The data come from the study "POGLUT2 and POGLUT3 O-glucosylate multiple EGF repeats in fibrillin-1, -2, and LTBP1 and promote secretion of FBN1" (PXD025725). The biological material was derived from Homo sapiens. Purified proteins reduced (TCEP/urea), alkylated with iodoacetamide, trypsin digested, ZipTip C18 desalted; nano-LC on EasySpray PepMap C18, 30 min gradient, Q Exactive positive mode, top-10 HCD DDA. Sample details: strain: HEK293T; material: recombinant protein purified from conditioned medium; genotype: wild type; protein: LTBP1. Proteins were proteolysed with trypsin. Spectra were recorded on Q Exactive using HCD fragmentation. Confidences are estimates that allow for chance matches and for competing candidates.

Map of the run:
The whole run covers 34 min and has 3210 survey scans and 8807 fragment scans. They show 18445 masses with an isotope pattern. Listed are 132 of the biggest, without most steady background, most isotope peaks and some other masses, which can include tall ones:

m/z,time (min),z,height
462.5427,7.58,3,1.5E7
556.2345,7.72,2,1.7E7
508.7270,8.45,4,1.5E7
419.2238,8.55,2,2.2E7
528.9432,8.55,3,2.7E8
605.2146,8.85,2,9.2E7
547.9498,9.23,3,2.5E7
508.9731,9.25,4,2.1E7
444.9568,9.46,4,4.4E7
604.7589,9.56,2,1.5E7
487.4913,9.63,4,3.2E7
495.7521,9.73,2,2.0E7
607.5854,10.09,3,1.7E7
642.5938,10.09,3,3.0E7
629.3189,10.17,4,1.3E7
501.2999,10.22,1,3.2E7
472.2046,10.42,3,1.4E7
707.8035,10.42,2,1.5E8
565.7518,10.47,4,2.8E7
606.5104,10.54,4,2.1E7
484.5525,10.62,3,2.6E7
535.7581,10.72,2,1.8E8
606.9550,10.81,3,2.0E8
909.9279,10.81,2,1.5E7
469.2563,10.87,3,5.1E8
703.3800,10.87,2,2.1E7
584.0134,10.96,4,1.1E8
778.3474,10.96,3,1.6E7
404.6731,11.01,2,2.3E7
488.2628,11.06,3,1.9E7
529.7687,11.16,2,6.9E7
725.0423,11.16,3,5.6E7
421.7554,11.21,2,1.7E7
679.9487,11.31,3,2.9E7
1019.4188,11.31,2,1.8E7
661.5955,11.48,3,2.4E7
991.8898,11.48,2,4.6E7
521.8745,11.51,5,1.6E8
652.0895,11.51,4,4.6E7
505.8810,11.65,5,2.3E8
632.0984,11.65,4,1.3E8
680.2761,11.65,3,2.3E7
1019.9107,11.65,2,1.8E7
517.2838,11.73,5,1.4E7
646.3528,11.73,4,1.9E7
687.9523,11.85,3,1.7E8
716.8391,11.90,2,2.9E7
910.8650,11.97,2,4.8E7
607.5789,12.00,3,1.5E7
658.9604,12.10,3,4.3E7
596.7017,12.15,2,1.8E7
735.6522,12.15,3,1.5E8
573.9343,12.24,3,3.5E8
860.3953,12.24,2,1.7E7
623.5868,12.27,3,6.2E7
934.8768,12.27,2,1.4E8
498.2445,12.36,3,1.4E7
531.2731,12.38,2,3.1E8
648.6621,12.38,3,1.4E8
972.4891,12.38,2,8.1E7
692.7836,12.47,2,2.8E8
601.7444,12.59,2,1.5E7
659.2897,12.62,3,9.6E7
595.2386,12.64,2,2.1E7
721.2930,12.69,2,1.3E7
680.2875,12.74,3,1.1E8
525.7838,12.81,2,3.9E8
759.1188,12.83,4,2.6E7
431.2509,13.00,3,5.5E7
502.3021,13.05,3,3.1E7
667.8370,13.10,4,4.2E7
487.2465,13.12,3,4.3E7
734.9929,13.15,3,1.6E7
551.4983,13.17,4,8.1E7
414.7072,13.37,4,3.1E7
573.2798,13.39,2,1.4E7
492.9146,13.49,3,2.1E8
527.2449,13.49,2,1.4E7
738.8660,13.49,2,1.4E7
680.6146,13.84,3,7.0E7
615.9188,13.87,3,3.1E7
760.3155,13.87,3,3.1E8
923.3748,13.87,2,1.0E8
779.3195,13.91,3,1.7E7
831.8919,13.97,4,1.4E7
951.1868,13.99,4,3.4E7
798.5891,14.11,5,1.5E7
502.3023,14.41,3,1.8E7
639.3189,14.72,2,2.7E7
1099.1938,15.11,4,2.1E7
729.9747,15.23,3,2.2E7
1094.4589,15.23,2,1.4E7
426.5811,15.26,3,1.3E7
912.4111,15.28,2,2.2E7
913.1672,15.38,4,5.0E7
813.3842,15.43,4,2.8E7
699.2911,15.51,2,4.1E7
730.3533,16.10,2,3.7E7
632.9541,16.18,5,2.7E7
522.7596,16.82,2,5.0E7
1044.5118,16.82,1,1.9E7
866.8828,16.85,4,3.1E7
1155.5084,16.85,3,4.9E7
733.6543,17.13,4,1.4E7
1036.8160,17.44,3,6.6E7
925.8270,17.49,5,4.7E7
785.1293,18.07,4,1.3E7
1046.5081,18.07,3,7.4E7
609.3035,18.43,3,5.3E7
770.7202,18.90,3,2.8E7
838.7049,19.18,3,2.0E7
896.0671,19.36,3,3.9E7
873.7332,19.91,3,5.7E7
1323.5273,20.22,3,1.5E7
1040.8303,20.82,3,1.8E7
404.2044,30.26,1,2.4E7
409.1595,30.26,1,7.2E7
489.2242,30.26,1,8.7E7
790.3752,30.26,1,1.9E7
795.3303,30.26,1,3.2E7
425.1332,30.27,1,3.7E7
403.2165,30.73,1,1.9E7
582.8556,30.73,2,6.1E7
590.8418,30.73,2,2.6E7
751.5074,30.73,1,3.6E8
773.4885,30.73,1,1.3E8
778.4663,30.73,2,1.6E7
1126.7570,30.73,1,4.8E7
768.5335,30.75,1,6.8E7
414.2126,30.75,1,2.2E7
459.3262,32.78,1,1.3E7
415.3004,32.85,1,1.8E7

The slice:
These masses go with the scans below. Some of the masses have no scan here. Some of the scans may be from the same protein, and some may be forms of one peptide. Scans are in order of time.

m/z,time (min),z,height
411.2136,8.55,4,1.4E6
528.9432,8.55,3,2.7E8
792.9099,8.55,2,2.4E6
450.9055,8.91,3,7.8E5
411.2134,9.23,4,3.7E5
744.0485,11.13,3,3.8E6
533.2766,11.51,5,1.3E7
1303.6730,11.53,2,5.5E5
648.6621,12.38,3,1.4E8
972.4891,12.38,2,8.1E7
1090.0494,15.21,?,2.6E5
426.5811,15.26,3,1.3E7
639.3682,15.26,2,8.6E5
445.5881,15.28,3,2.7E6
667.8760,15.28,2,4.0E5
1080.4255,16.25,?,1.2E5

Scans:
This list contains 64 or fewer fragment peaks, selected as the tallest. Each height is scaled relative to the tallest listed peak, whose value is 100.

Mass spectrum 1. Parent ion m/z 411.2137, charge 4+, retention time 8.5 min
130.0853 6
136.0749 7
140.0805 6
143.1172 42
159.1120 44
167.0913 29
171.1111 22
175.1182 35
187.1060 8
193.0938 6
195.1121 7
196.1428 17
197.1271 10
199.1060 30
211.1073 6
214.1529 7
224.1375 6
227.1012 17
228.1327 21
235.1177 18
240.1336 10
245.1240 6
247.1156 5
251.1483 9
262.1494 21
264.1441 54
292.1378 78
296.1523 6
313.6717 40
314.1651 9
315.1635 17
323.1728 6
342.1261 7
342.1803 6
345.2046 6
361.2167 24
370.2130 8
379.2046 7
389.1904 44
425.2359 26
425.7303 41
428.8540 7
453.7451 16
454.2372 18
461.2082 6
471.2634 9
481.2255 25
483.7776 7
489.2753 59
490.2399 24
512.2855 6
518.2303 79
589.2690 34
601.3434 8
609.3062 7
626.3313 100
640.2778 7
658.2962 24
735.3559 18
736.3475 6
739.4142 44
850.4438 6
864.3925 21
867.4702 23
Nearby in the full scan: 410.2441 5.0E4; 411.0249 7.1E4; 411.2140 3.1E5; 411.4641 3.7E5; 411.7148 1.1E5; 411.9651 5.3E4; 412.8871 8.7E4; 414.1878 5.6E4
Peak labels: 175.1182 y1 +R | 262.1494 y2 +S | 361.2167 y3 +V | 489.2753 y4 +Q | 626.3313 y5 +H | 313.6717 y5++ | 739.4142 y6 +I | 370.2130 y6++ | 867.4702 y7 +Q | 483.7776 y8++ +V | 292.1378 b2 +H(+57.02)P | 389.1904 b3 +P | 518.2303 b4 +E | 589.2690 b5 +A | 245.1240 y2-NH3 | 471.2634 y4-H2O | 609.3062 y5-NH3 | 850.4438 y7-NH3 | 425.2359 y7-H2O++ | 425.7303 y7-NH3++ | 658.2962 b6-H2O | 167.0913 a1 | 264.1441 a2 | 490.2399 a4 | 159.1120 internal SV-CO | 187.1060 internal SV | 195.1121 internal PP | 199.1060 internal PE-CO | 227.1012 internal PE | 228.1327 internal VQ | 251.1483 internal IH | 315.1635 internal SVQ | 379.2046 internal QIH
Best match: H(+57.02)PPEASVQIHQVSR (low, 45%); else HPPE(+57.02)ASVQIHQVSR (very low, 10%); else (+57.02)-HPPEASVQIHQVSR (very low, 10%)
The fragments leave the site open.
Source protein: Latent-transforming growth factor beta-binding protein 1 (LTBP1, Q14766), if the peptide is right

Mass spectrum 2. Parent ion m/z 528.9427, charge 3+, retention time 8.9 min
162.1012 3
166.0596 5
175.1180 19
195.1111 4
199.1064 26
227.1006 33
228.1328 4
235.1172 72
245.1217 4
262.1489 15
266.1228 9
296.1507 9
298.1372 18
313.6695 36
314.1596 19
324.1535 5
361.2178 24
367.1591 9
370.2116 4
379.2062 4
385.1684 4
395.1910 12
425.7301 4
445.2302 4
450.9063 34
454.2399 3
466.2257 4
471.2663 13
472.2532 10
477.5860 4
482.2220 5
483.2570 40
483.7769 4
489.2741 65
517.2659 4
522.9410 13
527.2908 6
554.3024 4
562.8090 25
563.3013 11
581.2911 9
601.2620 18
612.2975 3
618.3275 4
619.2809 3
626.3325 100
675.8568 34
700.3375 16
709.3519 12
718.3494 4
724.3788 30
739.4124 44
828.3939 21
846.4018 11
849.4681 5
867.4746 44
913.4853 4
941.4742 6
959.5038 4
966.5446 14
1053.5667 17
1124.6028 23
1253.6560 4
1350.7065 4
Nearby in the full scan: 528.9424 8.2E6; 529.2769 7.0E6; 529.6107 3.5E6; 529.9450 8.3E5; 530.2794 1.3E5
Peak labels: 175.1180 y1 +R | 262.1489 y2 +S | 361.2178 y3 +V | 489.2741 y4 +Q | 626.3325 y5 +H | 313.6695 y5++ | 739.4124 y6 +I | 370.2116 y6++ | 867.4746 y7 +Q | 966.5446 y8 +V | 483.7769 y8++ | 1053.5667 y9 +S | 527.2908 y9++ | 1124.6028 y10 +A | 562.8090 y10++ | 1253.6560 y11 +E | 1350.7065 y12 +P | 675.8568 y12++ | 450.9063 y12+++ | 724.3788 y13++ +P | 483.2570 y13+++ | 235.1172 b2 +HP | 619.2809 b6 | 718.3494 b7 +V | 846.4018 b8 +Q | 245.1217 y2-NH3 | 471.2663 y4-H2O | 472.2532 y4-NH3 | 849.4681 y7-H2O | 425.7301 y7-NH3++ | 554.3024 y10-NH3++ | 618.3275 y11-H2O++ | 314.1596 b3-H2O | 601.2620 b6-H2O | 700.3375 b7-H2O | 828.3939 b8-H2O | 941.4742 b9-H2O | 522.9410 precursor-H2O+++ | 195.1111 internal PP | 199.1064 internal PE-CO | 227.1006 internal PE | 228.1328 internal VQ | 266.1228 internal HQ | 298.1372 internal PEA | 324.1535 internal PPE | 379.2062 internal QIH | 385.1684 internal PEAS | 395.1910 internal PPEA | 482.2220 internal PPEAS | 581.2911 internal PPEASV | 612.2975 internal PEASVQ
Best match: HPPEASVQIHQVSR (high, 99%)
Source protein: Latent-transforming growth factor beta-binding protein 1 (LTBP1, Q14766)

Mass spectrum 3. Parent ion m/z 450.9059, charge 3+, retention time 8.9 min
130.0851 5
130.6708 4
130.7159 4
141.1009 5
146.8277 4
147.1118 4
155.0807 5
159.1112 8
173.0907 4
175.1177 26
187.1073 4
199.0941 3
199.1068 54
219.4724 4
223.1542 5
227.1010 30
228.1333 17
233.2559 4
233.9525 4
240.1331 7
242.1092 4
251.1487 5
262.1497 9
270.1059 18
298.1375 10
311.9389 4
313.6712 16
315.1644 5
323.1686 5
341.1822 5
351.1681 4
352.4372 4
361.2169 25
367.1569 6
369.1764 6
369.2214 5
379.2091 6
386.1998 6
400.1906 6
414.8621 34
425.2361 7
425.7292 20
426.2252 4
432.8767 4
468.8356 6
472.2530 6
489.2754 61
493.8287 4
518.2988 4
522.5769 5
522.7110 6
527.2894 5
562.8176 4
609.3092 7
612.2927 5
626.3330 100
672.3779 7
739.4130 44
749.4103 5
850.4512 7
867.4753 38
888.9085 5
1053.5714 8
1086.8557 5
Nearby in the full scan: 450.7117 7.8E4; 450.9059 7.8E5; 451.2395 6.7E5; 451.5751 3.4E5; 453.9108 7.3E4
Relative to scan 2, this peptide measures about 234.11 Da lighter. Shared peaks include scan 2's y3, y4, y5, y5++, y6, y7, y9 and y9++. Shifted by that mass: scan 2's b8 to 612.2927 (b6 here).
Peak labels: 175.1177 y1 +R | 262.1497 y2 +S | 361.2169 y3 +V | 489.2754 y4 +Q | 626.3330 y5 +H | 313.6712 y5++ | 739.4130 y6 +I | 867.4753 y7 +Q | 1053.5714 y9 +SV | 527.2894 y9++ | 227.1010 b2 +PE | 298.1375 b3 +A | 612.2927 b6 +SVQ | 472.2530 y4-NH3 | 609.3092 y5-NH3 | 850.4512 y7-NH3 | 425.2361 y7-H2O++ | 425.7292 y7-NH3++ | 367.1569 b4-H2O | 199.1068 a2 | 159.1112 internal SV-CO | 187.1073 internal SV | 223.1542 internal IH-CO | 228.1333 internal VQ | 251.1487 internal IH | 315.1644 internal SVQ | 379.2091 internal QIH | 386.1998 internal ASVQ
Best match: PEASVQIHQVSR (high, 99%)
Source protein: Latent-transforming growth factor beta-binding protein 1 (LTBP1, Q14766)

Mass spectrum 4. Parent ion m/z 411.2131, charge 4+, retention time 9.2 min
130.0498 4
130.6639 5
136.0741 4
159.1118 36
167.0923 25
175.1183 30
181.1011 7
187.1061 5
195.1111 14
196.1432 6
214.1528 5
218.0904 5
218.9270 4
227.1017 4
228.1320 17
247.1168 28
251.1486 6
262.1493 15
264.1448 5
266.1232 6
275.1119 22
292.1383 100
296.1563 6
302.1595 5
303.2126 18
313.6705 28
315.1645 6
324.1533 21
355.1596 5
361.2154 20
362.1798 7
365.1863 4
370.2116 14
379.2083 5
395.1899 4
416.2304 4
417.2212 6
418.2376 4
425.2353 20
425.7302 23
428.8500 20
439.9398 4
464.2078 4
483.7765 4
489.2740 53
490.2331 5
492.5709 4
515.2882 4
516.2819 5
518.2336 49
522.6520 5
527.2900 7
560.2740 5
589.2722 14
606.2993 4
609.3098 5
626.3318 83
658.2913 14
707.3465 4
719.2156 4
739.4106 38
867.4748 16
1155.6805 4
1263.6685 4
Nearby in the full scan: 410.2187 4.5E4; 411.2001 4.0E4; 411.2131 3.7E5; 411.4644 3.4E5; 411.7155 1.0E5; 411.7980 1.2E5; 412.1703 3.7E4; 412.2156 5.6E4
Compared with scan 2, this peptide measures about 57.02 Da heavier. Shared peaks include scan 2's y4, y5, y5++, y6, y6++, y7, y8++ and y9++. Moved by the same mass: that scan's b2 to 292.1383.
Peak labels: 175.1183 y1 +R | 262.1493 y2 +S | 361.2154 y3 +V | 489.2740 y4 +Q | 626.3318 y5 +H | 313.6705 y5++ | 739.4106 y6 +I | 370.2116 y6++ | 867.4748 y7 +Q | 483.7765 y8++ +V | 527.2900 y9++ +S | 292.1383 b2 +H(+57.02)P | 518.2336 b4 +PE | 589.2722 b5 +A | 609.3098 y5-NH3 | 425.2353 y7-H2O++ | 425.7302 y7-NH3++ | 658.2913 b6-H2O | 167.0923 a1 | 264.1448 a2 | 159.1118 internal SV-CO | 187.1061 internal SV | 195.1111 internal PP | 227.1017 internal PE | 228.1320 internal VQ | 251.1486 internal IH | 266.1232 internal HQ | 315.1645 internal SVQ | 324.1533 internal PPE | 379.2083 internal QIH | 395.1899 internal PPEA
Best match: H(+57.02)PPEASVQIHQVSR (low, 60%); else (+57.02)-HPPEASVQIHQVSR (very low, 10%)
The fragments leave the site open.
Source protein: Latent-transforming growth factor beta-binding protein 1 (LTBP1, Q14766), if the peptide is right

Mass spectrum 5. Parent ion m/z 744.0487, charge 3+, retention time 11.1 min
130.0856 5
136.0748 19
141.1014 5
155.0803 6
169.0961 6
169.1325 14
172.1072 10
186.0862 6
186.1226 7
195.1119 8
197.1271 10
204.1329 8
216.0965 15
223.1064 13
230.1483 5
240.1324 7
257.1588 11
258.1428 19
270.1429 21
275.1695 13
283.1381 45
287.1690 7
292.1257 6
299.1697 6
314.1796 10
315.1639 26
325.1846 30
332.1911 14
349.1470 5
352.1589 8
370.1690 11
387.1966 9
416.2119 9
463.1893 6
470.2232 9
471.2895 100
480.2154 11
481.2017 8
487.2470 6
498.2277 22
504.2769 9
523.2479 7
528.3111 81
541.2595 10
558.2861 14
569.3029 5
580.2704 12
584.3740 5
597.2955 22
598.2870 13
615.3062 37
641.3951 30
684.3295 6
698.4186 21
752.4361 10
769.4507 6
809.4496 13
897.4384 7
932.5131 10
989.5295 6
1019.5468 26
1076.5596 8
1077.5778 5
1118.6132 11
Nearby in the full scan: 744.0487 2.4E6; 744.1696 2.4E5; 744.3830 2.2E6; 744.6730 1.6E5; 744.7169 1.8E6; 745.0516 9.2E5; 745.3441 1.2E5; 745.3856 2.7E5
Peak labels: 275.1695 y2 +QK | 471.2895 y4 +PV | 584.3740 y5 +L | 641.3951 y6 +G | 769.4507 y7 +Q | 932.5131 y8 +Y | 1019.5468 y9 +S | 1118.6132 y10 +V | 287.1690 b2 +(+57.02)-TK | 416.2119 b3 +E | 487.2470 b4 +A | 615.3062 b5 +Q | 897.4384 b8 +PGQ | 130.0856 y1-NH3 | 257.1588 y2-H2O | 258.1428 y2-NH3 | 270.1429 b2-NH3 | 470.2232 b4-NH3 | 597.2955 b5-H2O | 155.0803 internal PG | 169.1325 internal PV-CO | 186.0862 internal GQ | 197.1271 internal PV | 216.0965 internal QS | 283.1381 internal QPG | 292.1257 internal YQ | 299.1697 internal QGL | 315.1639 internal SQV | 325.1846 internal PVQ | 349.1470 internal YQG | 370.1690 internal PGQS | 498.2277 internal PGQSQ | 136.0748 imm. Y
Best match: (+57.02)-TKEAQPGQSQVSYQGLPVQK (medium, 65%); else TK(+57.02)EAQPGQSQVSYQGLPVQK (very low, 5%)
The fragments leave the site open.
Source protein: Latent-transforming growth factor beta-binding protein 1 (LTBP1, Q14766), if the peptide is right

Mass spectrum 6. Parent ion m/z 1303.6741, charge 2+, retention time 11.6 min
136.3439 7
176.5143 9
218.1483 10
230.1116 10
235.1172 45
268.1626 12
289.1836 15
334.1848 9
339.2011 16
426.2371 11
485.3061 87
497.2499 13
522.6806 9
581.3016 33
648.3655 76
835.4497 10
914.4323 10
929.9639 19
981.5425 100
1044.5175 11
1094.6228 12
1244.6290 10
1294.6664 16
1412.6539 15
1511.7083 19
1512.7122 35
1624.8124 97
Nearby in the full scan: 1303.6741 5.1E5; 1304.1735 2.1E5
Peak labels: 218.1483 y2 +AK | 289.1836 y3 +A | 485.3061 y5 +PV | 648.3655 y6 +Y | 981.5425 y9 +PHV | 1094.6228 y10 +I | 230.1116 b2 +TQ | 581.3016 b5 +TIH | 1412.6539 b12 | 1511.7083 b13 +V | 1624.8124 b14 +I | 929.9639 b16++ +PH | 426.2371 b4-H2O | 914.4323 b8-H2O | 1294.6664 precursor-NH3++ | 235.1172 internal PH | 268.1626 internal PVA | 334.1848 internal PHV | 339.2011 internal PVAA | 497.2499 internal PHVY | 1512.7122 b13 isotope
Best match: TQTIHSTYSHQQVIPHVYPVAAK picked at isotope +1 (fairly high, 90%)
Source protein: Latent-transforming growth factor beta-binding protein 1 (LTBP1, Q14766)

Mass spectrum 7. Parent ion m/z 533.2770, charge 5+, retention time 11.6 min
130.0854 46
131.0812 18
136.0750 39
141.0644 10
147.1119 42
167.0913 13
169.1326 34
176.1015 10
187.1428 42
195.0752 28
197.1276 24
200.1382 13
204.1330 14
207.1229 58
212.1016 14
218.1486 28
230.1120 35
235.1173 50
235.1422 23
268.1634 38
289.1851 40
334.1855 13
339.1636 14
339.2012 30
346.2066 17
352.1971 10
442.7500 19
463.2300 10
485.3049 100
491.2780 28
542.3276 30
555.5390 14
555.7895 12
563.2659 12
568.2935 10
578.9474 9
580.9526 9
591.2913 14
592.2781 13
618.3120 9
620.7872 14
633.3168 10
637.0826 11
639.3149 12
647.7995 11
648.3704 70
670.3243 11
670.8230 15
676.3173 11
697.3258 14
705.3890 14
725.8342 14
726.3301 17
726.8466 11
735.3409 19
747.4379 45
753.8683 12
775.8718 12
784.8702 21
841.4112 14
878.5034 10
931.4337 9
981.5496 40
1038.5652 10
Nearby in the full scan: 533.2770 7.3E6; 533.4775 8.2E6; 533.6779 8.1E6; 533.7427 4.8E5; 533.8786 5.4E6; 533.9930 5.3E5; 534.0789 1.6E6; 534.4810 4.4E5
Peak labels: 147.1119 y1 +K | 218.1486 y2 +A | 289.1851 y3 +A | 485.3049 y5 +PV | 648.3704 y6 +Y | 747.4379 y7 +V | 442.7500 y8++ +H | 981.5496 y9 +P | 491.2780 y9++ | 230.1120 b2 +TQ | 735.3409 b12++ | 784.8702 b13++ +V | 841.4112 b14++ +I | 639.3149 b16+++ +PH | 130.0854 y1-NH3 | 200.1382 y2-H2O | 212.1016 b2-H2O | 726.3301 b12-H2O++ | 775.8718 b13-H2O++ | 169.1326 internal PV-CO | 197.1276 internal PV | 207.1229 internal PH-CO | 235.1173 internal PH | 268.1634 internal PVA | 334.1855 internal PHV | 339.2012 internal PVAA | 352.1971 internal TIH | 136.0750 imm. Y
Best match: TQTIHSTYSH(+57.02)QQVIPHVYPVAAK (very low, 35%); else TQTIH(+57.02)STYSHQQVIPHVYPVAAK (very low, 35%)
The fragments leave the site open.
Source protein: Latent-transforming growth factor beta-binding protein 1 (LTBP1, Q14766), if the peptide is right

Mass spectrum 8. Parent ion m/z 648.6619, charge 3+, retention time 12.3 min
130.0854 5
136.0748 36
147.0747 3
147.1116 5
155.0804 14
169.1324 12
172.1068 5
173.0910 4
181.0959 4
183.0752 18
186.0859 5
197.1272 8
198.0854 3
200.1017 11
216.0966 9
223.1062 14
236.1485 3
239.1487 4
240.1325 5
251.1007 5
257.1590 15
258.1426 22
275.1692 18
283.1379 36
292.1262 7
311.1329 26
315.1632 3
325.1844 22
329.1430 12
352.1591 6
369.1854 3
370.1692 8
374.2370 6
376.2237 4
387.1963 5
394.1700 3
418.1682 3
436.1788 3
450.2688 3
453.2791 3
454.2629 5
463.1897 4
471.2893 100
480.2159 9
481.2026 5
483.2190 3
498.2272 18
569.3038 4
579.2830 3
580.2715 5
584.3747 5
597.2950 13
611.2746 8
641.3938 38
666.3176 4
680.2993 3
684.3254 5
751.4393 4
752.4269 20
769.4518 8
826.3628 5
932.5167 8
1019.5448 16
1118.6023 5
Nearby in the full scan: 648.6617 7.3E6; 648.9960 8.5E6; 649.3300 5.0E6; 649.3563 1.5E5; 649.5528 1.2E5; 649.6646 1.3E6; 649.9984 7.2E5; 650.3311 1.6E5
Peak labels: 147.1116 y1 +K | 275.1692 y2 +Q | 374.2370 y3 +V | 471.2893 y4 +P | 236.1485 y4++ | 584.3747 y5 +L | 641.3938 y6 +G | 769.4518 y7 +Q | 932.5167 y8 +Y | 1019.5448 y9 +S | 329.1430 b3 +EAQ | 483.2190 b5 +PG | 611.2746 b6 +Q | 826.3628 b8 +SQ | 130.0854 y1-NH3 | 257.1590 y2-H2O | 258.1426 y2-NH3 | 453.2791 y4-H2O | 454.2629 y4-NH3 | 752.4269 y7-NH3 | 183.0752 b2-H2O | 311.1329 b3-H2O | 680.2993 b7-H2O | 173.0910 a2 | 155.0804 internal PG | 169.1324 internal PV-CO | 172.1068 internal AQ-CO | 186.0859 internal GQ | 197.1272 internal PV | 198.0854 internal QS-H2O | 200.1017 internal AQ | 216.0966 internal QS | 223.1062 internal SY-CO | 251.1007 internal SY | 283.1379 internal QPG | 292.1262 internal YQ | 315.1632 internal SQV | 325.1844 internal PVQ | 370.1692 internal PGQS | 436.1788 internal SYQG | 498.2272 internal PGQSQ | 597.2950 internal PGQSQV | 136.0748 imm. Y
Best match: EAQPGQSQVSYQGLPVQK (high, 99%)
Source protein: Latent-transforming growth factor beta-binding protein 1 (LTBP1, Q14766)

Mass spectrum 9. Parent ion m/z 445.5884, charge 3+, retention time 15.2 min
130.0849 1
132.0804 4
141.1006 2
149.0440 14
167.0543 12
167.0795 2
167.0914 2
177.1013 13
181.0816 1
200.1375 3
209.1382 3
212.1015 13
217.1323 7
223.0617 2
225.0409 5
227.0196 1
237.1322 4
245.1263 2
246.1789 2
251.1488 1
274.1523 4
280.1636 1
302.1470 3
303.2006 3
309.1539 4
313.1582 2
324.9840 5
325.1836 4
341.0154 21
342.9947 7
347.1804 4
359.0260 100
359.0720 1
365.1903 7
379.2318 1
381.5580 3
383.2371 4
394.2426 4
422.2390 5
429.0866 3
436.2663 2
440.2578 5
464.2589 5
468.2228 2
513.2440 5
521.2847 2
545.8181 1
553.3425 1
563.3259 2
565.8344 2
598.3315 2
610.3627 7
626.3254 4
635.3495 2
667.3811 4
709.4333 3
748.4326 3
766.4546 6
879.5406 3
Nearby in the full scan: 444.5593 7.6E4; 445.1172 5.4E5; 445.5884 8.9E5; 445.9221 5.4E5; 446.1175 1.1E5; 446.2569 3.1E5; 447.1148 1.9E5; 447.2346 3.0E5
Peak labels: 246.1789 y2 +VK | 440.2578 y3 +H(+57.02) | 553.3425 y4 +I | 667.3811 y5 +N | 766.4546 y6 +V | 879.5406 y7 +I | 545.8181 y9++ +PN | 245.1263 b2 +FP | 130.0849 y1-NH3 | 217.1323 a2
Best match: FPPNIVNIH(+57.02)VK (very low, 25%); else (+57.02)-FPPNIVNIHVK (very low, 10%)
The fragments leave the site open.
Source protein: Latent-transforming growth factor beta-binding protein 1 (LTBP1, Q14766), if the peptide is right

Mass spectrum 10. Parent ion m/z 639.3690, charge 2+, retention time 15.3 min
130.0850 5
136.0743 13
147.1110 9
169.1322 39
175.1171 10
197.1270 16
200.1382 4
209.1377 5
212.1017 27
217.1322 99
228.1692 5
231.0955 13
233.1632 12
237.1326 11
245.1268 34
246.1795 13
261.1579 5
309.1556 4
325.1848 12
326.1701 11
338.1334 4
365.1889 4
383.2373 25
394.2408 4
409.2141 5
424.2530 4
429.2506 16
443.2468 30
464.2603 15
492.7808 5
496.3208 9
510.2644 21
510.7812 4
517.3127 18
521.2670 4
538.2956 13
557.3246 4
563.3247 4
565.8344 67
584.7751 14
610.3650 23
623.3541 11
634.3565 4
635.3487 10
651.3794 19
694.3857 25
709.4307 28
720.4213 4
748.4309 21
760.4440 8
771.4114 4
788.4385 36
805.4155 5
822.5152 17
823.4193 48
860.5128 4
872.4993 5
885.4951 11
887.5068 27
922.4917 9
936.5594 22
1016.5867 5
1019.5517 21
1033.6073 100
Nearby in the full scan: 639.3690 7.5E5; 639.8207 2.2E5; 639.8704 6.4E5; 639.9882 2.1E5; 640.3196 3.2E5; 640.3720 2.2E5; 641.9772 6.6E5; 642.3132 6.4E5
Peak labels: 147.1110 y1 +K | 246.1795 y2 +V | 383.2373 y3 +H | 496.3208 y4 +I | 610.3650 y5 +N | 709.4307 y6 +V | 822.5152 y7 +I | 936.5594 y8 +N | 1033.6073 y9 +P | 517.3127 y9++ | 565.8344 y10++ +P | 245.1268 b2 +FP | 130.0850 y1-NH3 | 228.1692 y2-H2O | 1016.5867 y9-NH3 | 557.3246 y10-NH3++ | 217.1322 a2 | 209.1377 internal HV-CO | 212.1017 internal PN | 237.1326 internal HV | 309.1556 internal PPN | 325.1848 internal PNI | 365.1889 internal NIH | 424.2530 internal PNIV | 464.2603 internal VNIH | 538.2956 internal PNIVN | 635.3487 internal PPNIVN | 651.3794 internal PNIVNI
Best match: FPPNIVNIHVK (high, 99%)
Source protein: Latent-transforming growth factor beta-binding protein 1 (LTBP1, Q14766)
Likely also present: EEPVEALTFSR (2+), giving 175.1171 y1 | 409.2141 y3 | 510.2644 y4 | 694.3857 y6 | 823.4193 y7 | 922.4917 y8 | 1019.5517 y9

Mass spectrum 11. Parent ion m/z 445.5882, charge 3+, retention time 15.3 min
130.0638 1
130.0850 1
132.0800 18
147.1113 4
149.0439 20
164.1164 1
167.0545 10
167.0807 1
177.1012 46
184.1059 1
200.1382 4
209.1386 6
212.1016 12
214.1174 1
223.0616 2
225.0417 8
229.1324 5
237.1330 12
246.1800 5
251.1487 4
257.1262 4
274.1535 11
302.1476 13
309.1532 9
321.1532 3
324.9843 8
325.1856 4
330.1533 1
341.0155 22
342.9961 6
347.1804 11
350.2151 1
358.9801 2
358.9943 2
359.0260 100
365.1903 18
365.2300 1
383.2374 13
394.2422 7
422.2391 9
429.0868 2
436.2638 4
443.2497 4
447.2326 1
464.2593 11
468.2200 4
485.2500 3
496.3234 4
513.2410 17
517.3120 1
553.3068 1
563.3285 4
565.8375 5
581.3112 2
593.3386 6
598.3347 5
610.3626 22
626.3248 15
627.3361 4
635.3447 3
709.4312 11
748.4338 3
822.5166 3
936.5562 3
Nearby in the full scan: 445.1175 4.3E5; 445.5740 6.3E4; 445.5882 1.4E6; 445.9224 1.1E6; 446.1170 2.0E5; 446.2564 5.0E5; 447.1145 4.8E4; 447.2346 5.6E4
Compared with scan 10, this peptide measures about 57.02 Da heavier. The peaks in common include that scan's y3, y4, y5, y6, y7, y8, y9++ and y10++. Shifted by that mass: that scan's b2 to 302.1476.
Peak labels: 147.1113 y1 +K | 246.1800 y2 +V | 383.2374 y3 +H | 496.3234 y4 +I | 610.3626 y5 +N | 709.4312 y6 +V | 822.5166 y7 +I | 936.5562 y8 +N | 517.3120 y9++ +P | 565.8375 y10++ +P | 302.1476 b2 +(+57.02)-FP | 513.2410 b4 +PN | 626.3248 b5 +I | 130.0850 y1-NH3 | 365.2300 y3-H2O | 593.3386 y5-NH3 | 177.1012 a1 | 274.1535 a2 | 485.2500 a4 | 598.3347 a5 | 309.1532 internal PPN | 325.1856 internal PNI | 350.2151 internal IHV | 365.1903 internal NIH | 422.2391 internal PPNI | 464.2593 internal VNIH | 635.3447 internal PPNIVN
Best match: (+57.02)-FPPNIVNIHVK (fairly high, 90%)
Source protein: Latent-transforming growth factor beta-binding protein 1 (LTBP1, Q14766)

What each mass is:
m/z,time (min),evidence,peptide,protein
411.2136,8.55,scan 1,H(+57.02)PPEASVQIHQVSR (only a guess),"LTBP1, if the peptide is right"
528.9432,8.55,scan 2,HPPEASVQIHQVSR,LTBP1
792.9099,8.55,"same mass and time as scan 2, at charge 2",HPPEASVQIHQVSR,LTBP1
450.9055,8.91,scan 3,PEASVQIHQVSR,LTBP1
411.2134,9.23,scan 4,H(+57.02)PPEASVQIHQVSR (uncertain),"LTBP1, if the peptide is right"
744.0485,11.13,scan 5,(+57.02)-TKEAQPGQSQVSYQGLPVQK (uncertain),"LTBP1, if the peptide is right"
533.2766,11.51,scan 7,TQTIHSTYSH(+57.02)QQVIPHVYPVAAK (only a guess),"LTBP1, if the peptide is right"
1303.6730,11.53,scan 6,TQTIHSTYSHQQVIPHVYPVAAK picked at isotope +1,LTBP1
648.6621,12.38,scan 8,EAQPGQSQVSYQGLPVQK,LTBP1
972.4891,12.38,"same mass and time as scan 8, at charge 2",EAQPGQSQVSYQGLPVQK,LTBP1
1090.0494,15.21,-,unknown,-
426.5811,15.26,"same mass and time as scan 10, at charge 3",FPPNIVNIHVK,LTBP1
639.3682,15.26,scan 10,FPPNIVNIHVK,LTBP1
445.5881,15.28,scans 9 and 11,(+57.02)-FPPNIVNIHVK,LTBP1
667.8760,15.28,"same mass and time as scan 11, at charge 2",(+57.02)-FPPNIVNIHVK,LTBP1
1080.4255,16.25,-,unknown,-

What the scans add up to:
- Scans 2, 3, 6, 8, 10 and 11: 5 peptides of Latent-transforming growth factor beta-binding protein 1 (LTBP1, Q14766). These scans cover residues 478-502 and 513-553 of its 1721 residues. Scans 1, 4, 5, 7 and 9 may belong here too.